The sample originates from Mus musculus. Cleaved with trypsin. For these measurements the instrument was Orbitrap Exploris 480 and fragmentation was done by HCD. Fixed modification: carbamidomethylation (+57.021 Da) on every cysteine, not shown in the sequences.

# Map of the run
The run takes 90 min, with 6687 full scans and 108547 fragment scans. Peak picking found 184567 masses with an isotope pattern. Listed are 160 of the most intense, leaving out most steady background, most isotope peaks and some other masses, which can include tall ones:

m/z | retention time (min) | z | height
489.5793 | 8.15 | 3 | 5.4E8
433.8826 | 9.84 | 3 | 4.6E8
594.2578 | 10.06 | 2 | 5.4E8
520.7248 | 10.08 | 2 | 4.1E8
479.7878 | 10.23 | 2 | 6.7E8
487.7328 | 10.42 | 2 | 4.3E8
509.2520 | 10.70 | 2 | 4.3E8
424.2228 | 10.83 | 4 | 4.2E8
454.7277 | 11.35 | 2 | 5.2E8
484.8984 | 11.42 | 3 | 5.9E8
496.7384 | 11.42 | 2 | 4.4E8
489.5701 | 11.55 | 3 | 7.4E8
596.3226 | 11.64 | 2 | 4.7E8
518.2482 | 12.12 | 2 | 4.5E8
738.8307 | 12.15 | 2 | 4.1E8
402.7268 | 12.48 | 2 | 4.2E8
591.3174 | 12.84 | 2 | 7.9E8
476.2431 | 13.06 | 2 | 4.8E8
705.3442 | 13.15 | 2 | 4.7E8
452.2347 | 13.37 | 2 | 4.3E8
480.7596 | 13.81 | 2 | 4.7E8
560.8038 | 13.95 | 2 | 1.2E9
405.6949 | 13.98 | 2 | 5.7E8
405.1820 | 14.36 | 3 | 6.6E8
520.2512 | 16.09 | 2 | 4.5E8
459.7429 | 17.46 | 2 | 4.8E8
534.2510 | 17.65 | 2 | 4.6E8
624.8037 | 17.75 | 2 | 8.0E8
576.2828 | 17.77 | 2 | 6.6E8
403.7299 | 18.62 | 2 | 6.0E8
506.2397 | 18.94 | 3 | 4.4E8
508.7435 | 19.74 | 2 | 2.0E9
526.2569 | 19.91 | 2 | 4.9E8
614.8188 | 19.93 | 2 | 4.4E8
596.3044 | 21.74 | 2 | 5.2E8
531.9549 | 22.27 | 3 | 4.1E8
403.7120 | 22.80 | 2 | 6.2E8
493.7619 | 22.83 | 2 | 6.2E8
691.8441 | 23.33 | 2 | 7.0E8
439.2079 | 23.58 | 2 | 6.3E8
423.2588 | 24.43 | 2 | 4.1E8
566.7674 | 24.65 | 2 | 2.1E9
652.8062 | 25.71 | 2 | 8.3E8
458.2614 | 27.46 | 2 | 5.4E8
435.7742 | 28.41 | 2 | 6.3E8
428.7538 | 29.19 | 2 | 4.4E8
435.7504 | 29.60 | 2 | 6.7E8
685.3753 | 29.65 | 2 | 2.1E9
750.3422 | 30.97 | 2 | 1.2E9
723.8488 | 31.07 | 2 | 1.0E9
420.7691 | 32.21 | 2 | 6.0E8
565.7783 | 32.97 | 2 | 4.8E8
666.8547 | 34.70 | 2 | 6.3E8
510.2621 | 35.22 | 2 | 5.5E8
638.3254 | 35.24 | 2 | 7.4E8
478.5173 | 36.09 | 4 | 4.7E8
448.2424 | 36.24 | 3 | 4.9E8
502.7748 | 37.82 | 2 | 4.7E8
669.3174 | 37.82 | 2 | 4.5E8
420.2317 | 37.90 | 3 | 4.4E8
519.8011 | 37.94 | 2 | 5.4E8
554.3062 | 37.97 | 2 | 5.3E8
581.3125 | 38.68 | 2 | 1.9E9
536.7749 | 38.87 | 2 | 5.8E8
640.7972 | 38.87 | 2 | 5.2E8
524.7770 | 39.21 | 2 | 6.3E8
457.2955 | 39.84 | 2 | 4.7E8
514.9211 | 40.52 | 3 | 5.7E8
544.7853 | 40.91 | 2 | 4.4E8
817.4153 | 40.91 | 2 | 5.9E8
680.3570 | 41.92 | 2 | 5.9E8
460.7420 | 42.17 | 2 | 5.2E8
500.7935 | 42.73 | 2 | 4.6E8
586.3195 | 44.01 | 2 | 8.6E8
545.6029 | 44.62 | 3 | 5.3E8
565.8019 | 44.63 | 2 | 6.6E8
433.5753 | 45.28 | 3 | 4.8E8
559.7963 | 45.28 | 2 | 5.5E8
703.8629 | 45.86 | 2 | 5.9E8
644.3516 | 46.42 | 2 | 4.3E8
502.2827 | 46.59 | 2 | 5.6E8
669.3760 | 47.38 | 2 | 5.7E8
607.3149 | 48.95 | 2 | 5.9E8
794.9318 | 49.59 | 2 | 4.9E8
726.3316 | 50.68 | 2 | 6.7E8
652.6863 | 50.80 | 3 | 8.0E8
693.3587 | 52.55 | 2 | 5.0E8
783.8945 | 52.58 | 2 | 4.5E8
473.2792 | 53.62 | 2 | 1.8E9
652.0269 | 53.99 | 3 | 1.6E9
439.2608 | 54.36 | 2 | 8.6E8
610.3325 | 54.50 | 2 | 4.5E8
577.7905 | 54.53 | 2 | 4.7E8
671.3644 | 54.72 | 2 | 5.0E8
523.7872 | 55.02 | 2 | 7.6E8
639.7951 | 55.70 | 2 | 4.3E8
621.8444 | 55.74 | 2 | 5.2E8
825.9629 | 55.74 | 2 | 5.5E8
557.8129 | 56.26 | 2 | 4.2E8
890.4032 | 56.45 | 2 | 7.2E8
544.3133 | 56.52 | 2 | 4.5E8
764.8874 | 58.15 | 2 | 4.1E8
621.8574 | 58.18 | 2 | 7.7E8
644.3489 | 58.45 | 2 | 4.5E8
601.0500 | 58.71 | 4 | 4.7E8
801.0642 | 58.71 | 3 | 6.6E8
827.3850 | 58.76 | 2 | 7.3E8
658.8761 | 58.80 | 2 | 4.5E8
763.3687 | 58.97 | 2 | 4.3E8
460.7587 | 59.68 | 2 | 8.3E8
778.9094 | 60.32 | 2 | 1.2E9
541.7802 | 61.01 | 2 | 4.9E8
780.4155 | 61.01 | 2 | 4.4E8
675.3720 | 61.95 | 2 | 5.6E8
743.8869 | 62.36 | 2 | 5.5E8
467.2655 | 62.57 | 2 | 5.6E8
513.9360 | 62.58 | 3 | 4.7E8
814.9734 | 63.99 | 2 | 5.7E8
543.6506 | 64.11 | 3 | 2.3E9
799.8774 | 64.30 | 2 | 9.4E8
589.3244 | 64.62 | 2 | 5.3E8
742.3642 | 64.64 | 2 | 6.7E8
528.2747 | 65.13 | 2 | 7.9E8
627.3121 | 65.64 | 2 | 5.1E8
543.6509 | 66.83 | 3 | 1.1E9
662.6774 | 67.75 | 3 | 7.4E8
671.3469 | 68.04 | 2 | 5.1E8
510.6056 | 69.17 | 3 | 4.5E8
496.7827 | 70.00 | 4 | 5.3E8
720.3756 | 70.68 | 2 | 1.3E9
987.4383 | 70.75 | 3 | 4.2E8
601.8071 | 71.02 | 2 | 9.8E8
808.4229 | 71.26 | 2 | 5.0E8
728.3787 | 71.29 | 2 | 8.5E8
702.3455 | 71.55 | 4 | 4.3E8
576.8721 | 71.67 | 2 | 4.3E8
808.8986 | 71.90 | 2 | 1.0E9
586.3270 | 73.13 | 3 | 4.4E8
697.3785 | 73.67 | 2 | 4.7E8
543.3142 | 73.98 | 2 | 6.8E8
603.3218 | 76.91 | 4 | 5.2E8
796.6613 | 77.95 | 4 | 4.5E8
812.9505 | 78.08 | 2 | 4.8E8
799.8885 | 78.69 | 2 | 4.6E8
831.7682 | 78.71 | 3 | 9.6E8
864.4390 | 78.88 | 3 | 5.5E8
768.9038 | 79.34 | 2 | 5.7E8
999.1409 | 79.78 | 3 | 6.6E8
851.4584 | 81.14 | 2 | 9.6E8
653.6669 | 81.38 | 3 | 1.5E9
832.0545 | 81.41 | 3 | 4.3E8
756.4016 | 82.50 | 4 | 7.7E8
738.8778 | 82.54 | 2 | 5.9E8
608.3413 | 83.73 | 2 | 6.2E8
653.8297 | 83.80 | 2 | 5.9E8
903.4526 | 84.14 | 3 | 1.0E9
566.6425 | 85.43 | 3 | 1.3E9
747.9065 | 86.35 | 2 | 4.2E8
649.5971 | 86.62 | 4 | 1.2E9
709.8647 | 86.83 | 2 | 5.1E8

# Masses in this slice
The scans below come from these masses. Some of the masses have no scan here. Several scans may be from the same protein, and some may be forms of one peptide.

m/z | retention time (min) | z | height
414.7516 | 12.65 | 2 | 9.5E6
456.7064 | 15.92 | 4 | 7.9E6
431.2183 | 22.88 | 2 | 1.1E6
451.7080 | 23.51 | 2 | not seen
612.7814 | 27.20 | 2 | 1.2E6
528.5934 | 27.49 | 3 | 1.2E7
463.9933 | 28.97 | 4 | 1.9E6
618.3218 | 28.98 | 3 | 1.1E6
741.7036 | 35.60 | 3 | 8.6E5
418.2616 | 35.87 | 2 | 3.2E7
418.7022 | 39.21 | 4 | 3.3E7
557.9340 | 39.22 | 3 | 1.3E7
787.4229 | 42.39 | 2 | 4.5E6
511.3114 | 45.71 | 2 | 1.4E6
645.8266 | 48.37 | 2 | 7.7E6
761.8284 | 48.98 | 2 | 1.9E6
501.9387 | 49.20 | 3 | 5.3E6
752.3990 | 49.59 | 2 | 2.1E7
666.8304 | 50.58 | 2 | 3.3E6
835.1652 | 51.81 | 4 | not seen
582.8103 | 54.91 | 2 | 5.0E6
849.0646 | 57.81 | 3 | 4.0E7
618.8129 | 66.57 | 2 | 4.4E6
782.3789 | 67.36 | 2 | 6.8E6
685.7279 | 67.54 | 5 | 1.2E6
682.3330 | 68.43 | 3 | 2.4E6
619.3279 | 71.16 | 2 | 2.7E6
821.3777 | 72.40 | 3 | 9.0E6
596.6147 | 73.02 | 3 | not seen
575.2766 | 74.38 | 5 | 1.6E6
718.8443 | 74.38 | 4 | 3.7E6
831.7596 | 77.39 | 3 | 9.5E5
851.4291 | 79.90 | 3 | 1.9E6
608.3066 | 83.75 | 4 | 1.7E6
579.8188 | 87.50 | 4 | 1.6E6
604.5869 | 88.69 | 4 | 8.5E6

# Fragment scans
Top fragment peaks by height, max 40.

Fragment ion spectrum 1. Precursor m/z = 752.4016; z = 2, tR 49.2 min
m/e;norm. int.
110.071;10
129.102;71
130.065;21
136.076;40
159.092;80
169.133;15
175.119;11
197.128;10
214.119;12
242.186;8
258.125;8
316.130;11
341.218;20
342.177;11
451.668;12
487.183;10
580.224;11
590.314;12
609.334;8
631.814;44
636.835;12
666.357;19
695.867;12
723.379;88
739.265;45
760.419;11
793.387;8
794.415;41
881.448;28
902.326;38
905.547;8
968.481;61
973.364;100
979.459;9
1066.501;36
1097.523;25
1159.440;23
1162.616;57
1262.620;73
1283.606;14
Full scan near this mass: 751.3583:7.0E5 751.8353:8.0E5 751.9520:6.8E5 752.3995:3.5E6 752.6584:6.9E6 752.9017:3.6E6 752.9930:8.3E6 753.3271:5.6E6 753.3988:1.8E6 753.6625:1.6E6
Peak annotations:
| m/z | ion |
|---|---|
| 159.092 | Imm-W |
| 175.119 | y1 |
| 242.186 | b2 |
| 631.814 | y11^2 |
| 695.867 | y12^2 |
| 793.387 | y7 |
| 979.459 | y8 |
| 1066.501 | y9 |
| 1262.620 | y11 |
Potential peptides: {"IKPVSWETGISMR": "99%"}
Protein: Neuropilin-1 (Nrp1, P97333)

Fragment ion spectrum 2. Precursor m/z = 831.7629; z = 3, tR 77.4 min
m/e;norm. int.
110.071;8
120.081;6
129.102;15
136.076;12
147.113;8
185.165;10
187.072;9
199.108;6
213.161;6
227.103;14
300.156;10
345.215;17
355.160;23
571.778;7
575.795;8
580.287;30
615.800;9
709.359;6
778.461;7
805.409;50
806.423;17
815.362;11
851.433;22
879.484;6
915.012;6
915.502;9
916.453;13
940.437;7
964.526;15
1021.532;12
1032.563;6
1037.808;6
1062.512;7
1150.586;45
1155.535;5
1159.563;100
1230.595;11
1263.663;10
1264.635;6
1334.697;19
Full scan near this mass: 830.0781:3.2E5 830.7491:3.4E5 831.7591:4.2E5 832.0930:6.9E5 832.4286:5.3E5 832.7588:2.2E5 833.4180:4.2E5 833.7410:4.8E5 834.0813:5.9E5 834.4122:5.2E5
Peak annotations:
| m/z | ion |
|---|---|
| 120.081 | Imm-F |
| 129.102 | y1-H2O |
| 136.076 | Imm-Y |
| 147.113 | y1 |
| 187.072 | int. GE |
| 199.108 | int. PT |
| 227.103 | int. PE |
| 300.156 | int. IGE |
| 345.215 | y3 |
| 355.160 | int. PEQ |
| 571.778 | y10-NH3^2 |
| 575.795 | b10^2 |
| 580.287 | y10^2 |
| 615.800 | y11^2 |
| 805.409 | y7 |
| 851.433 | b7 |
| 916.453 | y8-NH3 |
| 964.526 | b8 |
| 1021.532 | b9 |
| 1062.512 | y9 |
| 1150.586 | b10 |
| 1159.563 | y10 |
| 1230.595 | y11 |
| 1263.663 | b11 |
| 1334.697 | b12 |
Potential peptides: {"KYMN[Deamidated]SLLIGELAPEQPSFEPTK": "80%"}
Protein: Acyl-CoA (8-3)-desaturase (Fads1, Q920L1), if the peptide is right

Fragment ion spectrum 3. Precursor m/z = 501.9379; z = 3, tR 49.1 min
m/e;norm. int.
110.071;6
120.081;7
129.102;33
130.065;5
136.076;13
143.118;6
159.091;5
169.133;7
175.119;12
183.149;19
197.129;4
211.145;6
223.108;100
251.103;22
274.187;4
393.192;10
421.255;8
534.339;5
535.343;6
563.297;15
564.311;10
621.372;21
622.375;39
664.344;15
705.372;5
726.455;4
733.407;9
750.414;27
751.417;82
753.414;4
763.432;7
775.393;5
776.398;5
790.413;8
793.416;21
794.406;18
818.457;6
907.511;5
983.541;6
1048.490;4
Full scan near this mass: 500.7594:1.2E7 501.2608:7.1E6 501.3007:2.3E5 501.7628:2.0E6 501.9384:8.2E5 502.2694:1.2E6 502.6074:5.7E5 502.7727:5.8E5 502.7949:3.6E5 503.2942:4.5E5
Peak annotations:
| m/z | ion |
|---|---|
| 159.091 | Imm-W |
| 175.119 | y1 |
| 211.145 | b4-NH3^2 |
| 393.192 | y3 |
| 563.297 | y5 |
| 664.344 | y6 |
| 1048.490 | y9-H2O |
Potential peptides: {"IKPVSWETGISMR": "90%"}
Protein: Neuropilin-1 (Nrp1, P97333)
Probable co-eluting peptide: SYESLFVR [z=2] - b2 251.103, y2 274.187, y3 421.255, y4 534.339, y5 621.372, y6 750.414

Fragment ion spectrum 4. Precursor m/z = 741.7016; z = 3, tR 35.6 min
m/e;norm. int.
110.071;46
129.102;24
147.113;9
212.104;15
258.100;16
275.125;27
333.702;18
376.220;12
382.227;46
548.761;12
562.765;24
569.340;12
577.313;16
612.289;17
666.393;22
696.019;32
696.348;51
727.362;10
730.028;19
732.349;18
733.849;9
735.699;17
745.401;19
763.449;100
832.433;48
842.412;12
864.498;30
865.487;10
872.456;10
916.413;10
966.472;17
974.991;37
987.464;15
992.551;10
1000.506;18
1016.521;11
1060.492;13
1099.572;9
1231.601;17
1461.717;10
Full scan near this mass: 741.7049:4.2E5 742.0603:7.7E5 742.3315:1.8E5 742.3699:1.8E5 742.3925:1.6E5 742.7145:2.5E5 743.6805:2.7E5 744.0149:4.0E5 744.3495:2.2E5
Peak annotations:
| m/z | ion |
|---|---|
| 110.071 | Imm-H |
| 129.102 | y1-H2O |
| 147.113 | y1 |
| 275.125 | b2 |
| 376.220 | y3 |
| 562.765 | b10^2 |
| 612.289 | b11^2 |
| 696.019 | y18^3 |
| 696.348 | y18^3 13C |
| 735.699 | precursor-H2O^3 |
| 842.412 | b15-NH3^2 |
| 872.456 | y7 |
| 966.472 | b17-NH3^2 |
| 974.991 | y17^2 |
| 987.464 | b9 |
| 1000.506 | y8 |
| 1099.572 | y9 |
Potential peptides: {"HHLENAVEGHVQTFTFTQK": "90%"}
Protein: E3 ubiquitin-protein ligase UBR2 (Ubr2, Q6WKZ8)

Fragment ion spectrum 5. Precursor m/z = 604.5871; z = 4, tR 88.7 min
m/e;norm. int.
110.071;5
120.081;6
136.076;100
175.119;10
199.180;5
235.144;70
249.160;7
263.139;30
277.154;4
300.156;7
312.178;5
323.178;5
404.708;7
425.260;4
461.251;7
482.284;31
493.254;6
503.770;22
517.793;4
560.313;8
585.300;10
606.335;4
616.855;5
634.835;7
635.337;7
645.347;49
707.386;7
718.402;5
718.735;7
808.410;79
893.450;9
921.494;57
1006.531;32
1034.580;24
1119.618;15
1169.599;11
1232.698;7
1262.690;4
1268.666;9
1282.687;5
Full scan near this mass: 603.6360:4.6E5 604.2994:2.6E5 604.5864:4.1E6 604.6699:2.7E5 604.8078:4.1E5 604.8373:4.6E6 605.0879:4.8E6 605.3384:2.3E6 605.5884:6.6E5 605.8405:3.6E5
Peak annotations:
| m/z | ion |
|---|---|
| 110.071 | Imm-H |
| 136.076 | Imm-Y |
| 175.119 | y1 |
| 235.144 | a2 |
| 249.160 | int. YL-CO |
| 263.139 | b2 |
| 277.154 | int. YL |
| 300.156 | int. LAD |
| 312.178 | y2 |
| 323.178 | y5^2 |
| 404.708 | y6^2 |
| 425.260 | y3 |
| 461.251 | y7^2 |
| 482.284 | y4 |
| 517.793 | y8^2 |
| 634.835 | b12^2 |
| 635.337 | b12^2 13C |
| 645.347 | y5 |
| 718.402 | y19^3 |
| 718.735 | y19^3 13C |
| 808.410 | y6 |
| 921.494 | y7 |
| 1034.580 | y8 |
| 1262.690 | y10 |
| 1268.666 | b12 |
Potential peptides: {"VYLAGHNITLADILLYYGLHR": "99%"}
Protein: Eukaryotic translation elongation factor 1 epsilon-1 (Eef1e1, Q9D1M4)

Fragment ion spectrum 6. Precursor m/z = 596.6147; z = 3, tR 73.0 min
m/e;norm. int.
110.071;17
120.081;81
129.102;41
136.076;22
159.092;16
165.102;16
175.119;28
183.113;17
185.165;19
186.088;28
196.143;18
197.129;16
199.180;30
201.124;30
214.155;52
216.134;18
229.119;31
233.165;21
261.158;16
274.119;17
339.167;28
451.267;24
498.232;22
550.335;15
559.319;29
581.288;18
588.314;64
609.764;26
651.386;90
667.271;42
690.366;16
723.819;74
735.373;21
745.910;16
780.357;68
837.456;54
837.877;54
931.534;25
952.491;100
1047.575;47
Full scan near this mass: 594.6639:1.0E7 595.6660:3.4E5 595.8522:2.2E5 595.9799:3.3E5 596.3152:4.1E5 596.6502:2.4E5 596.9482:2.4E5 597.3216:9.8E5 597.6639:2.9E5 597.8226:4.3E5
Peak annotations:
| m/z | ion |
|---|---|
| 120.081 | Imm-F |
| 175.119 | y1 |
| 201.124 | a2 |
| 229.119 | b2 |
| 581.288 | y5 |
| 609.764 | y11^2 |
| 667.271 | y12^2 |
| 723.819 | y13^2 |
| 780.357 | y14^2 |
| 837.877 | y15^2 |
Potential peptides: {"LDILDTAGQEEFGAMR plus a sodium ion in place of a proton (+21.982 Da), site not determined": "40%"}
Protein: Ras-related protein R-Ras2 (Rras2, P62071) (or a close relative), if the peptide is right

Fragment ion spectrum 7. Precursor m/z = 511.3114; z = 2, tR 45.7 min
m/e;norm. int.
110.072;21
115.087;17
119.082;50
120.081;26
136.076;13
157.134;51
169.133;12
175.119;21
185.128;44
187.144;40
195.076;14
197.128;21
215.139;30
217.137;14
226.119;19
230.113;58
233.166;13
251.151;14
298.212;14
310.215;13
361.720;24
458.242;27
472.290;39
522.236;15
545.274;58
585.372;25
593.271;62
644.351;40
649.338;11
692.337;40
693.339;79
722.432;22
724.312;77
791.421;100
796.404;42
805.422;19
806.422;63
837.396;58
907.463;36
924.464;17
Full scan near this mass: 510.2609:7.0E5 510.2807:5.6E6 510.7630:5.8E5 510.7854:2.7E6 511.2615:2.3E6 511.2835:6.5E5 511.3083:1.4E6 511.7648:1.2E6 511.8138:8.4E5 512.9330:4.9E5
Peak annotations:
| m/z | ion |
|---|---|
| 110.072 | Imm-H |
| 175.119 | y1 |
| 361.720 | y6^2 |
| 472.290 | y4 |
| 585.372 | y5 |
| 722.432 | y6 |
Potential peptides: {"VSIHLPISR": "45%", "VSIHLPLSR": "45%"}
I/L variants: identical fragment masses.
Protein: E3 ubiquitin-protein ligase UBR2 (Ubr2, Q6WKZ8) (or a close relative)

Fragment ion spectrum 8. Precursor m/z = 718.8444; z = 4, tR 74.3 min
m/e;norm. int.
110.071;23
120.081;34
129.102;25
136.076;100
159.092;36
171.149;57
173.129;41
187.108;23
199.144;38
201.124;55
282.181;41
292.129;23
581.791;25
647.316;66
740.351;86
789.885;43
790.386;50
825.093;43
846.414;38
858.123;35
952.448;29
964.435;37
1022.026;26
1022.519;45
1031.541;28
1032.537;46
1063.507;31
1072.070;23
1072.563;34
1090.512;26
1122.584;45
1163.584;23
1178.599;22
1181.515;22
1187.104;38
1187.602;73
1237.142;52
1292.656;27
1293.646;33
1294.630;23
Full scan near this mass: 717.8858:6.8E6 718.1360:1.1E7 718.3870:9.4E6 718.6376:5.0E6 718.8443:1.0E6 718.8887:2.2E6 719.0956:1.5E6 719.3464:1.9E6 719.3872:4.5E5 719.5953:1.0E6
Peak annotations:
| m/z | ion |
|---|---|
| 110.071 | Imm-H |
| 129.102 | y1-H2O |
| 136.076 | Imm-Y |
| 159.092 | Imm-W |
| 292.129 | b2 |
| 581.791 | y10^2 |
| 647.316 | y11^2 |
| 740.351 | y12^2 |
| 789.885 | y13^2 |
| 790.386 | b12^2 |
| 846.414 | y14^2 |
| 964.435 | y8 |
| 1063.507 | y9 |
| 1181.515 | b9 |
Potential peptides: {"YQKPEEYDQLVWMVVGHQGDHWK": "90%"}
Protein: Neuropilin-1 (Nrp1, P97333)

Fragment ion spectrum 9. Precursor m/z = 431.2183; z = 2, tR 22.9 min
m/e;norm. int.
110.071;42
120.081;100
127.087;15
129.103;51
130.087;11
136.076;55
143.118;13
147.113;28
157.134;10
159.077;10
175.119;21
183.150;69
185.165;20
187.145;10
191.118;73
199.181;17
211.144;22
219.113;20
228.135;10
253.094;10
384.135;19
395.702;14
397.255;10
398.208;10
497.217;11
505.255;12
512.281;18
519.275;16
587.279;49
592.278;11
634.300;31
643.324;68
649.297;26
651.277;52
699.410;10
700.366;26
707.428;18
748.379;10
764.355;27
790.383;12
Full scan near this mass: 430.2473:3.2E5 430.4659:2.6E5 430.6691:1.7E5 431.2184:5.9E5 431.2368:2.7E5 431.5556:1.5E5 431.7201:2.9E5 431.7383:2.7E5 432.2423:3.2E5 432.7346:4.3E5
Peak annotations:
| m/z | ion |
|---|---|
| 110.071 | Imm-H |
| 120.081 | Imm-F |
| 129.103 | y1-H2O |
| 130.087 | y1-NH3 |
| 147.113 | y1 |
| 191.118 | a2 |
| 219.113 | b2 |
| 384.135 | int. MDH |
| 395.702 | y6^2 |
| 397.255 | y3 |
| 497.217 | int. MDHL |
| 512.281 | y4 |
| 643.324 | y5 |
| 790.383 | y6 |
Potential peptides: {"AFMDHLK": "98%"}
Protein: E3 ubiquitin-protein ligase UBR2 (Ubr2, Q6WKZ8) (or a close relative)

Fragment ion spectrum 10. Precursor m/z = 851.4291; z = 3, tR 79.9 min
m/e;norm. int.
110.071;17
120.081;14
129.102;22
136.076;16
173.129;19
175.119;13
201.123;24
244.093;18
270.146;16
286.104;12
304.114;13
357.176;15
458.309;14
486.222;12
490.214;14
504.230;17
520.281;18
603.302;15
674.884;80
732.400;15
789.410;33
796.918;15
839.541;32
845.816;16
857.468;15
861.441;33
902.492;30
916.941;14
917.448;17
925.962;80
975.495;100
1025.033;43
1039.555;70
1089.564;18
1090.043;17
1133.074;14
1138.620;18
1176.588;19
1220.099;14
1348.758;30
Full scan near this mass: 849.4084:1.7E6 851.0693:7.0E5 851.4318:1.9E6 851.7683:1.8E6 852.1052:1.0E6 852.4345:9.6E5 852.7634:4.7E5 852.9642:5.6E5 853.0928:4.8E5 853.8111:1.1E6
Peak annotations:
| m/z | ion |
|---|---|
| 110.071 | Imm-H |
| 173.129 | a2 |
| 175.119 | y1 |
| 201.123 | b2 |
| 270.146 | b3-H2O |
| 286.104 | int. SSE-H2O |
| 304.114 | int. SSE |
| 357.176 | b4-H2O |
| 458.309 | y4 |
| 486.222 | b5-H2O |
| 504.230 | b5 |
| 520.281 | y9^2 |
| 603.302 | b6 |
| 674.884 | y12^2 |
| 732.400 | y13^2 |
| 789.410 | y7 |
| 796.918 | y14^2 |
| 861.441 | y15^2 |
| 902.492 | y8 |
| 916.941 | b17-H2O^2 |
| 917.448 | y16-NH3^2 |
| 925.962 | b17^2 |
| 975.495 | y17^2 |
| 1025.033 | y18^2 |
| 1039.555 | y9 |
| 1089.564 | y19^2 |
| 1133.074 | y20^2 |
| 1138.620 | y10 |
| 1176.588 | y21^2 |
| 1220.099 | y22^2 |
| 1348.758 | y12 |
Potential peptides: {"LSSSEVVEEEDPLVHLSEDVIAR": "99%"}
Protein: E3 ubiquitin-protein ligase UBR2 (Ubr2, Q6WKZ8)

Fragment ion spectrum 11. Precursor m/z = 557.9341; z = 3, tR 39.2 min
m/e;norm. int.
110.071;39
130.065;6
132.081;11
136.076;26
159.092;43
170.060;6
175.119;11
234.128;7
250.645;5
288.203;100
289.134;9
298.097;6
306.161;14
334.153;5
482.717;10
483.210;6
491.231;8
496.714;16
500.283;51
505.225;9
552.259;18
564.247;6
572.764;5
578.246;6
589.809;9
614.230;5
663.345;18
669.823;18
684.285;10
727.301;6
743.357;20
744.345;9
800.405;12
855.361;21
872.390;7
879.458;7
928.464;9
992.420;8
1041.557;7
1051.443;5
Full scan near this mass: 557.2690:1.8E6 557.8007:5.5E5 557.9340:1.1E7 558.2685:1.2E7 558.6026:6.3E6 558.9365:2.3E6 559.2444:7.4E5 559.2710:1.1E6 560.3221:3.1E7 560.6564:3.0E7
Peak annotations:
| m/z | ion |
|---|---|
| 110.071 | Imm-H |
| 136.076 | Imm-Y |
| 159.092 | Imm-W |
| 175.119 | y1 |
| 250.645 | y4^2 |
| 288.203 | y2 |
| 298.097 | int. CH |
| 306.161 | a2 |
| 334.153 | b2 |
| 496.714 | b7-NH3^2 |
| 500.283 | y4 |
| 505.225 | b7^2 |
| 552.259 | precursor-NH3^3 |
| 578.246 | b8-NH3^2 |
| 589.809 | y9^2 |
| 663.345 | y5 |
| 669.823 | y10^2 |
| 684.285 | b10-NH3^2 |
| 743.357 | y11^2 |
| 800.405 | y6 |
| 855.361 | b6-NH3 |
| 872.390 | b6 |
| 928.464 | y7 |
| 992.420 | b7-NH3 |
| 1041.557 | y8 |
Potential peptides: {"WFCHIQHYPDIR": "99%"}
Protein: Eukaryotic translation elongation factor 1 epsilon-1 (Eef1e1, Q9D1M4)

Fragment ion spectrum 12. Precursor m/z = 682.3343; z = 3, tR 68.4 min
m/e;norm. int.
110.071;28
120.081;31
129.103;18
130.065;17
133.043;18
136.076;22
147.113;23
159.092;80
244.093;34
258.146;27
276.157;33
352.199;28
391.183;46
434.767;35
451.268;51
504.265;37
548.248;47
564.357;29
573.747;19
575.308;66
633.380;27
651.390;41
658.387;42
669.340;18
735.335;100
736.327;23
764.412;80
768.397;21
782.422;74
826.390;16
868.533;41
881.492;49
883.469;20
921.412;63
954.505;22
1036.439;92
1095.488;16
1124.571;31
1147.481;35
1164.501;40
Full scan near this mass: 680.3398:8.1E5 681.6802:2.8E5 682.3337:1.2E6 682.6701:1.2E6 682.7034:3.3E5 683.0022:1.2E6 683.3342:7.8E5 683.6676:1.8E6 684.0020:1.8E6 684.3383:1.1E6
Peak annotations:
| m/z | ion |
|---|---|
| 110.071 | Imm-H |
| 129.103 | y1-H2O |
| 133.043 | Imm-C(cam) |
| 147.113 | y1 |
| 159.092 | Imm-W |
| 244.093 | int. QD |
| 258.146 | y2-H2O |
| 276.157 | y2 |
| 352.199 | b3 |
| 391.183 | y3 |
| 451.268 | b4 |
| 504.265 | y4 |
| 564.357 | b5 |
| 573.747 | y9-H2O^2 |
| 575.308 | y5 |
| 633.380 | b6-H2O |
| 651.390 | b6 |
| 735.335 | y6 |
| 764.412 | b7-H2O |
| 782.422 | b7 |
| 881.492 | b8 |
| 921.412 | y7 |
| 1036.439 | y8 |
| 1124.571 | b10 |
| 1147.481 | y9-NH3 |
| 1164.501 | y9 |
Potential peptides: {"LTHVISMVQDWCALDEK": "99%"}
Protein: E3 ubiquitin-protein ligase UBR2 (Ubr2, Q6WKZ8)

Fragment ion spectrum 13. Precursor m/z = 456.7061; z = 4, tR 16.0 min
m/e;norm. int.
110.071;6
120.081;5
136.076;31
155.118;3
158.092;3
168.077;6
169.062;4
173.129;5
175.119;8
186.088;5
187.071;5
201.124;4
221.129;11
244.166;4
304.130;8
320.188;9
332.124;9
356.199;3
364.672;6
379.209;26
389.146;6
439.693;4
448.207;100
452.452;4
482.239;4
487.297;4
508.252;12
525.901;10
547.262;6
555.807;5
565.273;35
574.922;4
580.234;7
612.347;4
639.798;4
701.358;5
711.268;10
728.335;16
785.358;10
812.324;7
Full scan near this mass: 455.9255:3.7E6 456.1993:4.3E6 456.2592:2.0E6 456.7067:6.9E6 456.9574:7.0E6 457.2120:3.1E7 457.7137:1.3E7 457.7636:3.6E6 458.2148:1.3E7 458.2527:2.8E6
Peak annotations:
| m/z | ion |
|---|---|
| 110.071 | Imm-H |
| 120.081 | Imm-F |
| 158.092 | y1-NH3 |
| 175.119 | y1 |
| 221.129 | a2 |
| 356.199 | y6^2 |
| 452.452 | precursor-NH3^4 |
| 482.239 | y8^2 |
| 487.297 | y4 |
| 525.901 | y12^3 |
| 574.922 | y13^3 |
| 639.798 | y10^2 |
Potential peptides: {"TFCHWEHDSHAQLR": "99%"}
Protein: Neuropilin-1 (Nrp1, P97333)
Probable co-eluting peptide: QGYGEGFR [z=2] - b2 186.088, y3 379.209, y4 508.252, y5 565.273, y6 728.335, y7 785.358

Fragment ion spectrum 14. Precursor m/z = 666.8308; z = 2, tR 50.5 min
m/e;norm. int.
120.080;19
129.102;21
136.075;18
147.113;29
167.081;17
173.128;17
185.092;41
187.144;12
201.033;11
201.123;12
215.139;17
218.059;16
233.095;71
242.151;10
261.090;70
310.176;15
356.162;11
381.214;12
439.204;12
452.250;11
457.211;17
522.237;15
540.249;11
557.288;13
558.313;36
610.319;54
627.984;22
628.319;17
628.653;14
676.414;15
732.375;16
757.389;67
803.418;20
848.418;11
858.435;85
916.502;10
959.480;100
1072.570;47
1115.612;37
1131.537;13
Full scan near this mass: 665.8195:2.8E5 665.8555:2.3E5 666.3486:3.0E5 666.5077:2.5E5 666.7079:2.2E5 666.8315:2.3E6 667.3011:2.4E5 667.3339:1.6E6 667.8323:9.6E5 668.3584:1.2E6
Peak annotations:
| m/z | ion |
|---|---|
| 120.080 | Imm-F |
| 129.102 | y1-H2O |
| 136.075 | Imm-Y |
| 147.113 | y1 |
| 187.144 | int. LT-CO |
| 215.139 | int. LT |
| 233.095 | a2 |
| 261.090 | b2 |
| 310.176 | y2 |
| 356.162 | b3-H2O |
| 381.214 | y3 |
| 452.250 | y4 |
| 457.211 | b4-H2O |
| 610.319 | y6 |
| 757.389 | y7 |
| 858.435 | y8 |
| 959.480 | y9 |
| 1072.570 | y10 |
Potential peptides: {"EMLTTFGTAAYK": "99%"}
Protein: E3 ubiquitin-protein ligase UBR2 (Ubr2, Q6WKZ8)

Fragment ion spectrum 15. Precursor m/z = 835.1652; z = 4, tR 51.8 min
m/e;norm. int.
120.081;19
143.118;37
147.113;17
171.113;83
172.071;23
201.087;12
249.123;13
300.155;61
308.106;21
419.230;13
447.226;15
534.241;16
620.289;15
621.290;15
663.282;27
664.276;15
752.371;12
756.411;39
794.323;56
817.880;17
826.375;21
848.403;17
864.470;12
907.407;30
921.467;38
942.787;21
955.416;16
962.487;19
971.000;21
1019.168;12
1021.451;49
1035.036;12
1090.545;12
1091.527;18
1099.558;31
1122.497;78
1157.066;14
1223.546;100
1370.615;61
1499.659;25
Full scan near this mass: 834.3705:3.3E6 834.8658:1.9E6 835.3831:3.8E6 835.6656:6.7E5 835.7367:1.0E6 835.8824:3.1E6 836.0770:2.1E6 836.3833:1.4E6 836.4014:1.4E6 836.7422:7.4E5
Peak annotations:
| m/z | ion |
|---|---|
| 147.113 | y1 |
| 172.071 | b2 |
| 817.880 | y14^2 |
| 942.787 | y25^3 |
| 1157.066 | y20^2 |
Potential peptides: {"GNLGGIAVDDISINNHISQEDCAKPTDLDKK": "60%"}
Protein: Neuropilin-1 (Nrp1, P97333), if the peptide is right

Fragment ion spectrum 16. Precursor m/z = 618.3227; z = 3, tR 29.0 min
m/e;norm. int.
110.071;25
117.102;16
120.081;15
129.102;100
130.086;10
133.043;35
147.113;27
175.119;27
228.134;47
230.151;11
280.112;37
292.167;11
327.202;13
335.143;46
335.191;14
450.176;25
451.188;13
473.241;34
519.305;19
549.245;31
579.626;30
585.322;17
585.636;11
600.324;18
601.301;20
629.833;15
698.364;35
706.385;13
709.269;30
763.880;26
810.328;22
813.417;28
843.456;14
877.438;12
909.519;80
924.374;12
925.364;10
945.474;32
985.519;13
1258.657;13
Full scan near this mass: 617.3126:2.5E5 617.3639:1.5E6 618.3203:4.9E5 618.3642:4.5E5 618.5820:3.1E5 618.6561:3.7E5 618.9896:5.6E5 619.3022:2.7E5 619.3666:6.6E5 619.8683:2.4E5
Peak annotations:
| m/z | ion |
|---|---|
| 110.071 | Imm-H |
| 120.081 | Imm-F |
| 129.102 | y1-H2O |
| 130.086 | y1-NH3 |
| 147.113 | y1 |
| 228.134 | b2 |
| 327.202 | b3 |
| 629.833 | y12^2 |
| 698.364 | y13^2 |
| 706.385 | y6 |
| 763.880 | y14^2 |
| 813.417 | y15^2 |
| 843.456 | y7 |
| 877.438 | y16^2 |
| 985.519 | y9 |
| 1258.657 | y12 |
Potential peptides: {"VQVMHSSVAAHQNFGLK": "99%"}
Protein: E3 ubiquitin-protein ligase UBR2 (Ubr2, Q6WKZ8)

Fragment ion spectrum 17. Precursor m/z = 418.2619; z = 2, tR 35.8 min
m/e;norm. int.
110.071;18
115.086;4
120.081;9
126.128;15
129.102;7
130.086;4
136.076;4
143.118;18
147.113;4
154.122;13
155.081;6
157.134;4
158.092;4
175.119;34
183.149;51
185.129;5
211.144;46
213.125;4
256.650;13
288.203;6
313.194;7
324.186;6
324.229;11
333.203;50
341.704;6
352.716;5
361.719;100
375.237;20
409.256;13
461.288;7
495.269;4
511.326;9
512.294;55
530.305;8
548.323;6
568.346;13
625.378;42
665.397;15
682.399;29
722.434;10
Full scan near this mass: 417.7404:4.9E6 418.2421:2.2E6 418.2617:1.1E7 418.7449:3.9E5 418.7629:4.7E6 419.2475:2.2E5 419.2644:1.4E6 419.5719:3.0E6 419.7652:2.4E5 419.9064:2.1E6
Peak annotations:
| m/z | ion |
|---|---|
| 110.071 | Imm-H |
| 158.092 | y1-NH3 |
| 175.119 | y1 |
| 183.149 | a2 |
| 211.144 | b2 |
| 256.650 | y4^2 |
| 288.203 | y2 |
| 313.194 | y5^2 |
| 324.229 | b3 |
| 352.716 | y6-H2O^2 |
| 361.719 | y6^2 |
| 409.256 | precursor-H2O^2 |
| 495.269 | y4-NH3 |
| 512.294 | y4 |
| 530.305 | b5-H2O |
| 548.323 | b5 |
| 625.378 | y5 |
| 722.434 | y6 |
Potential peptides: {"IPLSHIR": "85%", "IPLHSIR": "5%"}
These differ by one swap of neighbours.
Protein: Trinucleotide repeat-containing gene 18 protein (Tnrc18, Q80WC3)

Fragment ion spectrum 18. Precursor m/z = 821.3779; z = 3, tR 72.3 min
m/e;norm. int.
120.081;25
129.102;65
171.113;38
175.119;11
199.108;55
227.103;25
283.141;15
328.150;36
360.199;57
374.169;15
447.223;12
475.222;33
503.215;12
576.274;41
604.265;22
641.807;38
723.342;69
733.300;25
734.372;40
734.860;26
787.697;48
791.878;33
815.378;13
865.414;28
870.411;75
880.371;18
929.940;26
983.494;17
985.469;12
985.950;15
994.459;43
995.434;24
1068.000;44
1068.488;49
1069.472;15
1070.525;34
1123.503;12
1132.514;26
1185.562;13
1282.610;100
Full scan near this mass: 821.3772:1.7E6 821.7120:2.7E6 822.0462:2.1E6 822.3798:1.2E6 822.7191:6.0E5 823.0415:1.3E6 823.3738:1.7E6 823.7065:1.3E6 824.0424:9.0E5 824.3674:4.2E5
Peak annotations: none
Potential peptides: unidentified

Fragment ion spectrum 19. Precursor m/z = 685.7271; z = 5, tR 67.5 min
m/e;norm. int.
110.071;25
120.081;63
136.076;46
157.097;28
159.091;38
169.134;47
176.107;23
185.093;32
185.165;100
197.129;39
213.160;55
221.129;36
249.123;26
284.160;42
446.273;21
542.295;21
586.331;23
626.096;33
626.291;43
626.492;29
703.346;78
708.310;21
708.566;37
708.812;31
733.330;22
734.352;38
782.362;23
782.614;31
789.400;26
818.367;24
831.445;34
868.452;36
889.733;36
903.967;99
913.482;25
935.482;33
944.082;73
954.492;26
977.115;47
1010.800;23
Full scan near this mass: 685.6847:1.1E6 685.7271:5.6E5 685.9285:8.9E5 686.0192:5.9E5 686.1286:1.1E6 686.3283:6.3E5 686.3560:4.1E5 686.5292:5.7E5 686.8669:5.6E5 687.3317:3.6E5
Peak annotations:
| m/z | ion |
|---|---|
| 110.071 | Imm-H |
| 120.081 | Imm-F |
| 136.076 | Imm-Y |
| 159.091 | Imm-W |
| 185.165 | a2 |
| 213.160 | b2 |
| 284.160 | int. VSP |
| 446.273 | y4 |
| 889.733 | y23^3 |
| 913.482 | y9 |
| 944.082 | y24^3 |
| 977.115 | y25^3 |
Potential peptides: {"LVSPVVYSQSSAHCMTFWYHMSGSHVGTLR": "60%"}
Protein: Neuropilin-1 (Nrp1, P97333), if the peptide is right

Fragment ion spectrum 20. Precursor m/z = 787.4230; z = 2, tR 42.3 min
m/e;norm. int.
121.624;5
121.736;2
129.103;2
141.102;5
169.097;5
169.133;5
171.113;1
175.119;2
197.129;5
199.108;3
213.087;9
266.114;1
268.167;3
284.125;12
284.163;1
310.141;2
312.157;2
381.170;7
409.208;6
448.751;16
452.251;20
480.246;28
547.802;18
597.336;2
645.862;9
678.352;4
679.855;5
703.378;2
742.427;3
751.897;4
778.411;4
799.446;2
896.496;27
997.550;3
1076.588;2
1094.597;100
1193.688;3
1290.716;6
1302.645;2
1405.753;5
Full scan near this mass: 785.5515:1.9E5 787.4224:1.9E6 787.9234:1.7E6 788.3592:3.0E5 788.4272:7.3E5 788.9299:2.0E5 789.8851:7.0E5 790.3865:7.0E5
Peak annotations:
| m/z | ion |
|---|---|
| 141.102 | a2 |
| 169.097 | b2 |
| 169.133 | int. PV-CO |
| 171.113 | int. PT-CO |
| 175.119 | y1 |
| 197.129 | int. PV |
| 199.108 | int. PT |
| 213.087 | int. PD |
| 266.114 | b3-H2O |
| 284.125 | b3 |
| 310.141 | int. PDP |
| 312.157 | int. DPV |
| 409.208 | int. PDPV |
| 448.751 | y9^2 |
| 452.251 | a5 |
| 480.246 | b5 |
| 547.802 | y11^2 |
| 597.336 | y12^2 |
| 645.862 | y13^2 |
| 678.352 | b7 |
| 703.378 | y14^2 |
| 742.427 | y7 |
| 751.897 | y15^2 |
| 778.411 | precursor-H2O^2 |
| 799.446 | y8 |
| 896.496 | y9 |
| 997.550 | y10 |
| 1076.588 | y11-H2O |
| 1094.597 | y11 |
| 1290.716 | y13 |
| 1405.753 | y14 |
Potential peptides: {"APDPVPTPGPASAQLR": "99%"}
Protein: Acyl-CoA (8-3)-desaturase (Fads1, Q920L1)

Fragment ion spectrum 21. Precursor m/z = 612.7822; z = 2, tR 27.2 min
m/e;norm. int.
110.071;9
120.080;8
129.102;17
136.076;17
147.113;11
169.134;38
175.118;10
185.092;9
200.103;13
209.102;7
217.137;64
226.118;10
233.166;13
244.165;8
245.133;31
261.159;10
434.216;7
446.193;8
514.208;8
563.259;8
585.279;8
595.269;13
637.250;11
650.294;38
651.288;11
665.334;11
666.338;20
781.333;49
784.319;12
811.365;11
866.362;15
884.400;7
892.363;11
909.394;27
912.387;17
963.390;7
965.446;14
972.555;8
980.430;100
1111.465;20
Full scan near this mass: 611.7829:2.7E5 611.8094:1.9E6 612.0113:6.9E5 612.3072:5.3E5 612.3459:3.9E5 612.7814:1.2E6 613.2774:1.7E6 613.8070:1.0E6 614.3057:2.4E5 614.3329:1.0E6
Peak annotations:
| m/z | ion |
|---|---|
| 175.118 | y1 |
| 200.103 | int. AQ |
| 217.137 | a2 |
| 245.133 | b2 |
| 434.216 | y3 |
| 446.193 | y7-H2O^2 |
| 563.259 | y4 |
| 650.294 | y5 |
| 781.333 | y6 |
| 892.363 | y7-NH3 |
| 909.394 | y7 |
| 963.390 | y8-NH3 |
| 980.430 | y8 |
| 1111.465 | y9 |
Potential peptides: {"IMAQMSEMQR": "99%"}
Protein: E3 ubiquitin-protein ligase UBR2 (Ubr2, Q6WKZ8)

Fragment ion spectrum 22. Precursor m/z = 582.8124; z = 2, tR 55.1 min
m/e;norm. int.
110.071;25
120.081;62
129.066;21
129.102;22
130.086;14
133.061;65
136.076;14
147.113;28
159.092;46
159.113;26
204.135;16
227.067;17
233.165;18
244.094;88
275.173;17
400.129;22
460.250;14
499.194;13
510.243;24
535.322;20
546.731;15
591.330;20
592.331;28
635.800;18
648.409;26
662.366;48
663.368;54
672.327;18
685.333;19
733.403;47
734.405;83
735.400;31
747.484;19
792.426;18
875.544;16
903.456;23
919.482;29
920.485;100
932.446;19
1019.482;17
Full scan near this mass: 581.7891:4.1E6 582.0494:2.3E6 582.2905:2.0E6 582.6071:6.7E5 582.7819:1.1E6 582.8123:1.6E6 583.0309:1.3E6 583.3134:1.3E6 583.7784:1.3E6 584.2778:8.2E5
Peak annotations:
| m/z | ion |
|---|---|
| 120.081 | Imm-F |
| 129.102 | y1-H2O |
| 130.086 | y1-NH3 |
| 147.113 | y1 |
| 204.135 | y2 |
| 275.173 | y3 |
| 400.129 | b3-H2O |
| 499.194 | b4-H2O |
| 535.322 | y5 |
| 648.409 | y6 |
| 747.484 | y7 |
| 875.544 | y8 |
Potential peptides: {"ECQVLFLAGK": "90%"}
Protein: E3 ubiquitin-protein ligase UBR2 (Ubr2, Q6WKZ8)
Probable co-eluting peptide: DQWAAAMTLR [z=2] - b2 244.094, y5 591.330, y6 662.366, y7 733.403, y8 919.482

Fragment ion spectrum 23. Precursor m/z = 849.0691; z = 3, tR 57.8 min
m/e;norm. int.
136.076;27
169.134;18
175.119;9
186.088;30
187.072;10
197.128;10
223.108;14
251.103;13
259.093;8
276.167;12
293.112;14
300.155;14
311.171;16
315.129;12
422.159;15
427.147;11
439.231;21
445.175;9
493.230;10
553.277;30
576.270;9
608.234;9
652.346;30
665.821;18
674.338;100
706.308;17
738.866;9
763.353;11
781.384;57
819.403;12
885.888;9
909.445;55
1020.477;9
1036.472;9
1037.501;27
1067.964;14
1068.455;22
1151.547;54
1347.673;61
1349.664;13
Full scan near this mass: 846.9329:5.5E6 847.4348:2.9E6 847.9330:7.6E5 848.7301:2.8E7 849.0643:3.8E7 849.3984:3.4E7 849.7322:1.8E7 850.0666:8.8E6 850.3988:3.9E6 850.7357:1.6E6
Peak annotations:
| m/z | ion |
|---|---|
| 136.076 | Imm-Y |
| 169.134 | int. PV-CO |
| 175.119 | y1 |
| 186.088 | b2 |
| 197.128 | int. PV |
| 223.108 | int. SY-CO |
| 251.103 | int. SY |
| 259.093 | int. EE |
| 276.167 | y2 |
| 293.112 | int. EY |
| 311.171 | int. PVN |
| 315.129 | b3 |
| 422.159 | int. EEY |
| 427.147 | b4-NH3 |
| 439.231 | y3 |
| 493.230 | int. LSYE |
| 553.277 | y4 |
| 576.270 | y9^2 |
| 652.346 | y5 |
| 665.821 | y11-NH3^2 |
| 674.338 | y11^2 |
| 706.308 | b6 |
| 738.866 | y12^2 |
| 781.384 | y6 |
| 909.445 | y7 |
| 1020.477 | y8-NH3 |
| 1037.501 | y8 |
| 1151.547 | y9 |
| 1347.673 | y11 |
Potential peptides: {"GQEEYVLSYEPVNQQEVNYTR": "99%"}
Protein: Disks large homolog 1 (Dlg1, Q811D0)

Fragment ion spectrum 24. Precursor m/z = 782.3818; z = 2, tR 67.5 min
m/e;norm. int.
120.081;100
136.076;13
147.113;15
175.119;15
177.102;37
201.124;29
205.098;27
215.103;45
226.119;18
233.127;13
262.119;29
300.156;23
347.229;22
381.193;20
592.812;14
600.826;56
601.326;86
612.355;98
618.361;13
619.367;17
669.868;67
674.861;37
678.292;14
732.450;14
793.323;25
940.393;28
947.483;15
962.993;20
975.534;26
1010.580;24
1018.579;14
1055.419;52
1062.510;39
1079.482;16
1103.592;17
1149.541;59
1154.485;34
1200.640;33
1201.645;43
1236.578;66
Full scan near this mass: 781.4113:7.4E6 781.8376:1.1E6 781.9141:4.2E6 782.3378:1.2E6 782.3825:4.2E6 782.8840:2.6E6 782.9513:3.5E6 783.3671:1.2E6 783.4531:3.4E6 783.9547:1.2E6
Peak annotations:
| m/z | ion |
|---|---|
| 147.113 | y1 |
| 215.103 | b2 |
| 347.229 | y3 |
| 947.483 | y8 |
| 1062.510 | y9 |
| 1149.541 | y10 |
| 1236.578 | y11 |
Potential peptides: {"VDISSN[Deamidated]GEDWISLK": "99%"}
Protein: Neuropilin-1 (Nrp1, P97333)

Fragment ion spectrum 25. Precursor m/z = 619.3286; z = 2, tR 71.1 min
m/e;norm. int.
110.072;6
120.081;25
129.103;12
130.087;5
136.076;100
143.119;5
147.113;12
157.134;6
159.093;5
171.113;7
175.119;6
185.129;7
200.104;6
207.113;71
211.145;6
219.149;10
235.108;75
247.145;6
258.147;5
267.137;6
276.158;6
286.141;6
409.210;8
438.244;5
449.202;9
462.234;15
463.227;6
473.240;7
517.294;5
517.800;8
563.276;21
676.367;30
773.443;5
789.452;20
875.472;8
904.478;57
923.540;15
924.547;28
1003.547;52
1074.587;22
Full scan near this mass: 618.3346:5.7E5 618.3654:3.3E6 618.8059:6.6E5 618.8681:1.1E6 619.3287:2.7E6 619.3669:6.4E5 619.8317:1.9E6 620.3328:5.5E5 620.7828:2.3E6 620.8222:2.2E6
Peak annotations:
| m/z | ion |
|---|---|
| 129.103 | y1-H2O |
| 130.087 | y1-NH3 |
| 136.076 | Imm-Y |
| 143.119 | int. AV-CO |
| 147.113 | y1 |
| 159.093 | Imm-W |
| 171.113 | int. AV |
| 207.113 | a2 |
| 235.108 | b2 |
| 258.147 | y2-H2O |
| 276.158 | y2 |
| 286.141 | int. AVD |
| 449.202 | b4 |
| 462.234 | y3 |
| 676.367 | y5 |
| 789.452 | y6 |
| 904.478 | y7 |
| 1003.547 | y8 |
| 1074.587 | y9 |
Potential peptides: {"YAVDILTWEK": "99%"}
Protein: E3 ubiquitin-protein ligase UBR2 (Ubr2, Q6WKZ8)

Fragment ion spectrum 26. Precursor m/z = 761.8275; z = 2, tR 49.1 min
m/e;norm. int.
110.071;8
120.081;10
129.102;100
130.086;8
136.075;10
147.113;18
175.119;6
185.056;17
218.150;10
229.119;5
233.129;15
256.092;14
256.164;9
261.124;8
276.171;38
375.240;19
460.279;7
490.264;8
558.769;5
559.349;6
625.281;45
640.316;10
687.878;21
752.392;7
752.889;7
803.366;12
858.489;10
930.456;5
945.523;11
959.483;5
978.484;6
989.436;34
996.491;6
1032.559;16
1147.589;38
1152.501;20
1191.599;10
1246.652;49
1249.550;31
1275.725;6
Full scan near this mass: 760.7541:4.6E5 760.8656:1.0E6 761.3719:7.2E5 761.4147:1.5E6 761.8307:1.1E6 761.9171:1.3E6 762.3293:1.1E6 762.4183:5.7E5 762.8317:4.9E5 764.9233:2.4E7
Peak annotations:
| m/z | ion |
|---|---|
| 129.102 | y1-H2O |
| 130.086 | y1-NH3 |
| 136.075 | Imm-Y |
| 147.113 | y1 |
| 185.056 | b2-H2O |
| 256.092 | b3-H2O |
| 625.281 | y10^2 |
| 803.366 | y6 |
| 989.436 | y8 |
| 1152.501 | y9 |
| 1249.550 | y10 |
Potential peptides: {"DSAPYGEYGSWYK": "99%"}
Protein: Kinesin light chain (Klc2, Q91YS4)
Probable co-eluting peptide: FKVDSSGEIVELAK [z=2] - y2 218.150, b2 276.171, b3 375.240, y4 460.279, b4 490.264, y5 559.349, y8 858.489, y9 945.523, y10 1032.559, y11 1147.589, y12 1246.652

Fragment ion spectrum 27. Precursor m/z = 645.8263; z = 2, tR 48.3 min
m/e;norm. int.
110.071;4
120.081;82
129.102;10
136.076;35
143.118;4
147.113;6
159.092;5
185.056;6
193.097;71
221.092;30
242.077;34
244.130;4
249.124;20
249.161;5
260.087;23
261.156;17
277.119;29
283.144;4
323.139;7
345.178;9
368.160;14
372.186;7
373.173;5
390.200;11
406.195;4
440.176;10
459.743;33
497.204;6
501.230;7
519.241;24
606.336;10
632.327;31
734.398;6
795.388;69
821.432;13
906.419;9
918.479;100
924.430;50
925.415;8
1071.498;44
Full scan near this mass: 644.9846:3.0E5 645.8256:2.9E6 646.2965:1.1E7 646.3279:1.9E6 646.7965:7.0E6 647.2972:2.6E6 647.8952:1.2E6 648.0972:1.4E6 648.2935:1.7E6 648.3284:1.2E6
Peak annotations:
| m/z | ion |
|---|---|
| 120.081 | Imm-F |
| 185.056 | b2-H2O |
| 242.077 | b3-H2O |
| 260.087 | b3 |
| 345.178 | a4 |
| 373.173 | b4 |
| 459.743 | y8^2 |
| 606.336 | y5 |
| 734.398 | y6 |
| 821.432 | y7 |
| 918.479 | y8 |
Potential peptides: {"DSGLPSQGLNFR": "90%"}
Protein: Disks large homolog 1 (Dlg1, Q811D0)
Probable co-eluting peptide: GYFEYIEENK [z=2] - y1 147.113, b2 221.092, y2 261.156, b3 368.160, y3 390.200, b4 497.204, y4 519.241, y5 632.327, y6 795.388, y7 924.430, y8 1071.498

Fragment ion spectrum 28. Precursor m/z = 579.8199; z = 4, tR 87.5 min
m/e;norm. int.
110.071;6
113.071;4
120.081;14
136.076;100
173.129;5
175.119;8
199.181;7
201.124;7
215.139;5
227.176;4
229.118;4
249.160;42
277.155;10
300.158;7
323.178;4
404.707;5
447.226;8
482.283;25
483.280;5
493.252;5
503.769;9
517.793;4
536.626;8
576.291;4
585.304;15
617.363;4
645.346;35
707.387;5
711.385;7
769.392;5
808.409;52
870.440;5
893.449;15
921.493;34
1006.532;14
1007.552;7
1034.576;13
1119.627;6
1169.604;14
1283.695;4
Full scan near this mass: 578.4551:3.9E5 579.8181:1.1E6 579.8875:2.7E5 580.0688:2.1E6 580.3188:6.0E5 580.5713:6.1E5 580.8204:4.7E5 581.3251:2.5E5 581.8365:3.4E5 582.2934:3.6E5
Against scan 5, the neutral mass is about 99.07 Da lighter. Shared peaks include scan 5's y4, y5, y5^2, y6, y6^2, y7, y8 and y8^2. Moved by the same mass, divided by the ion's charge: scan 5's b12 to 1169.604 (b11 here), b12^2 to 585.304 (b11^2 here).
Peak annotations:
| m/z | ion |
|---|---|
| 110.071 | Imm-H |
| 136.076 | Imm-Y |
| 175.119 | y1 |
| 199.181 | int. IL-CO |
| 201.124 | int. DI-CO |
| 215.139 | int. IT |
| 227.176 | int. IL |
| 229.118 | int. DI |
| 249.160 | a2 |
| 277.155 | b2 |
| 300.158 | int. LAD |
| 323.178 | y5^2 |
| 404.707 | y6^2 |
| 482.283 | y4 |
| 517.793 | y8^2 |
| 576.291 | b11-H2O^2 |
| 585.304 | b11^2 |
| 645.346 | y5 |
| 769.392 | b7 |
| 808.409 | y6 |
| 870.440 | b8 |
| 921.493 | y7 |
| 1034.576 | y8 |
| 1169.604 | b11 |
Potential peptides: {"YLAGHNITLADILLYYGLHR": "99%"}
Protein: Eukaryotic translation elongation factor 1 epsilon-1 (Eef1e1, Q9D1M4)

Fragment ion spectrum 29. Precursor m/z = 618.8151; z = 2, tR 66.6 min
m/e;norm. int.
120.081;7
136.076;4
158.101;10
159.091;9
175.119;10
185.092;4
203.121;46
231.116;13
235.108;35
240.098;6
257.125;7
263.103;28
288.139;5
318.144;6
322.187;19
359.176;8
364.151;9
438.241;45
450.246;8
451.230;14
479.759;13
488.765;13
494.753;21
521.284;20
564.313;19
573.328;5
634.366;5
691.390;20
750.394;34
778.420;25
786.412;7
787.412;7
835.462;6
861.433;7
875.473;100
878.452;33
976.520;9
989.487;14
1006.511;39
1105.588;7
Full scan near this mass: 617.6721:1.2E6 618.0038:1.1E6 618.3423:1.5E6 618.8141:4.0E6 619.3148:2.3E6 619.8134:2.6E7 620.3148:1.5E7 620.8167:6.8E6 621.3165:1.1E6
Peak annotations:
| m/z | ion |
|---|---|
| 120.081 | Imm-F |
| 159.091 | Imm-W |
| 175.119 | y1 |
| 203.121 | a2 |
| 231.116 | b2 |
| 257.125 | int. QQ |
| 322.187 | y2 |
| 359.176 | b3 |
| 451.230 | y3 |
| 494.753 | y7-H2O^2 |
| 564.313 | y4 |
| 750.394 | y5 |
| 861.433 | y6-NH3 |
| 878.452 | y6 |
| 989.487 | y7-NH3 |
| 1006.511 | y7 |
| 1105.588 | y8 |
Potential peptides: {"MVQQWLEFR": "99%"}
Protein: Eukaryotic translation elongation factor 1 epsilon-1 (Eef1e1, Q9D1M4)

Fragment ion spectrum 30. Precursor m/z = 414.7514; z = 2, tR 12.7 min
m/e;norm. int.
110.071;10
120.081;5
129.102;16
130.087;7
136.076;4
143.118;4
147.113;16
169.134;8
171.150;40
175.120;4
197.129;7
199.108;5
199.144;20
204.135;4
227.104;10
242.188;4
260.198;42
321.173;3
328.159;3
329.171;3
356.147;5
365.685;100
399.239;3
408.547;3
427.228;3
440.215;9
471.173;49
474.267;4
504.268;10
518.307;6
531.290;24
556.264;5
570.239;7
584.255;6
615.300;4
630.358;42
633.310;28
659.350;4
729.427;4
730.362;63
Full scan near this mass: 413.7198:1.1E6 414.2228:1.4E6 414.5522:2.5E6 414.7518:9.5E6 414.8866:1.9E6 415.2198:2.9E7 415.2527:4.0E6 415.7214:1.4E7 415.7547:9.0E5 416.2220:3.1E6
Peak annotations:
| m/z | ion |
|---|---|
| 129.102 | y1-H2O |
| 130.087 | y1-NH3 |
| 147.113 | y1 |
| 171.150 | a2 |
| 199.144 | b2 |
| 204.135 | y2 |
| 474.267 | y6 |
| 531.290 | y7 |
| 630.358 | y8 |
| 729.427 | y9 |
Potential peptides: {"VVVGGGGVGK": "99%"}
Protein: Ras-related protein R-Ras2 (Rras2, P62071) (or a close relative)

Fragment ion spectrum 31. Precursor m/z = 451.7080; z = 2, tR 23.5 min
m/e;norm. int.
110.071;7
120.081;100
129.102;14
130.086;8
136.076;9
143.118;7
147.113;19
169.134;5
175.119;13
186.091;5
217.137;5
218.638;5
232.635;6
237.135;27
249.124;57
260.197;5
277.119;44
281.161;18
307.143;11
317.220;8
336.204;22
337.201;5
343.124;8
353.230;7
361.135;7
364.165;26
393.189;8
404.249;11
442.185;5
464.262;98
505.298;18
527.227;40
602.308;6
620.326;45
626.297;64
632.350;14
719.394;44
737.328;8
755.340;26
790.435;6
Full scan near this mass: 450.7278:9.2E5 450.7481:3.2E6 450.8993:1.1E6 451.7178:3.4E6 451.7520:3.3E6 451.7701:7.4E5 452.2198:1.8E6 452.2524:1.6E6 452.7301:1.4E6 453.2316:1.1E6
Peak annotations:
| m/z | ion |
|---|---|
| 120.081 | Imm-F |
| 129.102 | y1-H2O |
| 130.086 | y1-NH3 |
| 136.076 | Imm-Y |
| 147.113 | y1 |
| 249.124 | a2 |
| 277.119 | b2 |
| 307.143 | y2 |
| 364.165 | y3 |
| 527.227 | y4 |
| 626.297 | y5 |
| 737.328 | y6-H2O |
| 755.340 | y6 |
Potential peptides: {"FEVYGCK": "99%"}
Protein: Neuropilin-1 (Nrp1, P97333)
Probable co-eluting peptide: VHVQPAVDTSGIK [z=3] - b2 237.135, y2 260.197, y3 317.220, b3 336.204, y4 404.249, b4 464.262, y5 505.298, y6 620.326, b6 632.350, y7 719.394, y8 790.435

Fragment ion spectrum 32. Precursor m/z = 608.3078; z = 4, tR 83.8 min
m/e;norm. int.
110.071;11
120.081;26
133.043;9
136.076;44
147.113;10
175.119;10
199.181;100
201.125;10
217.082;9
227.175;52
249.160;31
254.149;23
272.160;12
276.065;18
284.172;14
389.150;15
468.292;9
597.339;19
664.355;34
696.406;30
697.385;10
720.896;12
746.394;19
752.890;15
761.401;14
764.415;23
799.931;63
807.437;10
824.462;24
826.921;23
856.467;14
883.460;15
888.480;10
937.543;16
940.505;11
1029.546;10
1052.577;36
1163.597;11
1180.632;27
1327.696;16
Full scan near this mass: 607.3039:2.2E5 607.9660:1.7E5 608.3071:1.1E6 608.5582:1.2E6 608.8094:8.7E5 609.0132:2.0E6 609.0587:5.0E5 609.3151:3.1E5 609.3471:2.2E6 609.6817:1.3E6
Peak annotations:
| m/z | ion |
|---|---|
| 110.071 | Imm-H |
| 120.081 | Imm-F |
| 133.043 | Imm-C(cam) |
| 136.076 | Imm-Y |
| 175.119 | y1 |
| 249.160 | a2 |
| 389.150 | int. CDL |
| 752.890 | y12-NH3^2 |
| 761.401 | y12^2 |
| 826.921 | y13^2 |
| 883.460 | y14^2 |
| 1029.546 | y8 |
Potential peptides: {"LYCDLLMQQVHTIQEFVHR": "90%"}
Protein: Pleckstrin homology domain-containing family A member 3 (Plekha3, Q9ERS4)
Probable co-eluting peptide: LLASLFQDLQVEALHK [z=3] - y1 147.113, b2 227.175, y2 284.172, y4 468.292, y5 597.339, y6 696.406, y7 824.462, b8 888.480, y8 937.543, y9 1052.577, y10 1180.632, y11 1327.696

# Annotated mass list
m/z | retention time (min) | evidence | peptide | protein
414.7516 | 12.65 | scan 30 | VVVGGGGVGK | Rras2 (or a close relative)
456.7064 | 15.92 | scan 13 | TFCHWEHDSHAQLR | Nrp1
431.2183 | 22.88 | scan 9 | AFMDHLK | Ubr2 (or a close relative)
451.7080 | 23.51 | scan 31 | FEVYGCK | Nrp1
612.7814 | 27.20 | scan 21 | IMAQMSEMQR | Ubr2
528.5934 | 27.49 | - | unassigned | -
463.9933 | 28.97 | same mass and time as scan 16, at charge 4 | VQVMHSSVAAHQNFGLK | Ubr2
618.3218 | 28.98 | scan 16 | VQVMHSSVAAHQNFGLK | Ubr2
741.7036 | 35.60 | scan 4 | HHLENAVEGHVQTFTFTQK | Ubr2
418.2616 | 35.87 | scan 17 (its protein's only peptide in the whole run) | IPLSHIR | Tnrc18 (rests on one peptide)
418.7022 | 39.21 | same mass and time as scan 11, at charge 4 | WFCHIQHYPDIR | Eef1e1
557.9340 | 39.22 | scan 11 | WFCHIQHYPDIR | Eef1e1
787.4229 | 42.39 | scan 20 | APDPVPTPGPASAQLR | Fads1
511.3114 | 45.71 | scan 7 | VSIHLPISR (I or L uncertain) | Ubr2 (or a close relative)
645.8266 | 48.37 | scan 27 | DSGLPSQGLNFR | Dlg1
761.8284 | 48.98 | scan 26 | DSAPYGEYGSWYK | Klc2
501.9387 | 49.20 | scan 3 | IKPVSWETGISMR | Nrp1
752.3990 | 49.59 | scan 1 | IKPVSWETGISMR | Nrp1
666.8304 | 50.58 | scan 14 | EMLTTFGTAAYK | Ubr2
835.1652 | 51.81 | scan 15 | GNLGGIAVDDISINNHISQEDCAKPTDLDKK (uncertain) | Nrp1, if the peptide is right
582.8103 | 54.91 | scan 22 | ECQVLFLAGK | Ubr2
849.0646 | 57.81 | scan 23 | GQEEYVLSYEPVNQQEVNYTR | Dlg1
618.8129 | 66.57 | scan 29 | MVQQWLEFR | Eef1e1
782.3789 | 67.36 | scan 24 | VDISSN[Deamidated]GEDWISLK | Nrp1
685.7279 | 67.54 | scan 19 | LVSPVVYSQSSAHCMTFWYHMSGSHVGTLR (uncertain) | Nrp1, if the peptide is right
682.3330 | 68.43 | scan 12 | LTHVISMVQDWCALDEK | Ubr2
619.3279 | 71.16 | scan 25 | YAVDILTWEK | Ubr2
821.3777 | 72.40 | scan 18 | unassigned | -
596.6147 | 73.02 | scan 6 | LDILDTAGQEEFGAMR and a sodium ion in place of a proton (+21.982 Da), position not fixed by the fragments (only a guess) | Rras2 (or a close relative), if the peptide is right
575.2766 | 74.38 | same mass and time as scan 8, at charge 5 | YQKPEEYDQLVWMVVGHQGDHWK | Nrp1
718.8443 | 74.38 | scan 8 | YQKPEEYDQLVWMVVGHQGDHWK | Nrp1
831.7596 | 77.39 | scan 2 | KYMN[Deamidated]SLLIGELAPEQPSFEPTK (uncertain) | Fads1, if the peptide is right
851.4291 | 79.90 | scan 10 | LSSSEVVEEEDPLVHLSEDVIAR | Ubr2
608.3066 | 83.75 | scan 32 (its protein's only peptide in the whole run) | LYCDLLMQQVHTIQEFVHR | Plekha3 (rests on one peptide)
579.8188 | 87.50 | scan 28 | YLAGHNITLADILLYYGLHR | Eef1e1
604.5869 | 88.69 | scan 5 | VYLAGHNITLADILLYYGLHR | Eef1e1

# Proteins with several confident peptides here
- Scans 1, 3, 8, 13, 24 and 31: 5 peptides of Neuropilin-1 (Nrp1, P97333). These scans cover residues 360-373, 406-425, 659-672 and 742-764 of its 923 residues. Scans 15 and 19 may belong here too.
- Scans 4, 7, 9, 10, 12, 14, 16, 21, 22 and 25: 10 peptides of E3 ubiquitin-protein ligase UBR2 (Ubr2, Q6WKZ8). These scans cover residues 168-190, 201-210, 300-316, 444-450, 544-560, 608-616, 937-955, 1045-1054, 1303-1314 and 1678-1687 of its 1755 residues. 2 of the peptides could also come from a close relative.
- Scans 5, 11, 28 and 29: 4 peptides of Eukaryotic translation elongation factor 1 epsilon-1 (Eef1e1, Q9D1M4). These scans cover residues 70-78, 106-126 and 145-156 of its 174 residues.
- Scans 23 and 27: 2 peptides of Disks large homolog 1 (Dlg1, Q811D0). These scans cover residues 597-608 and 696-716 of its 905 residues.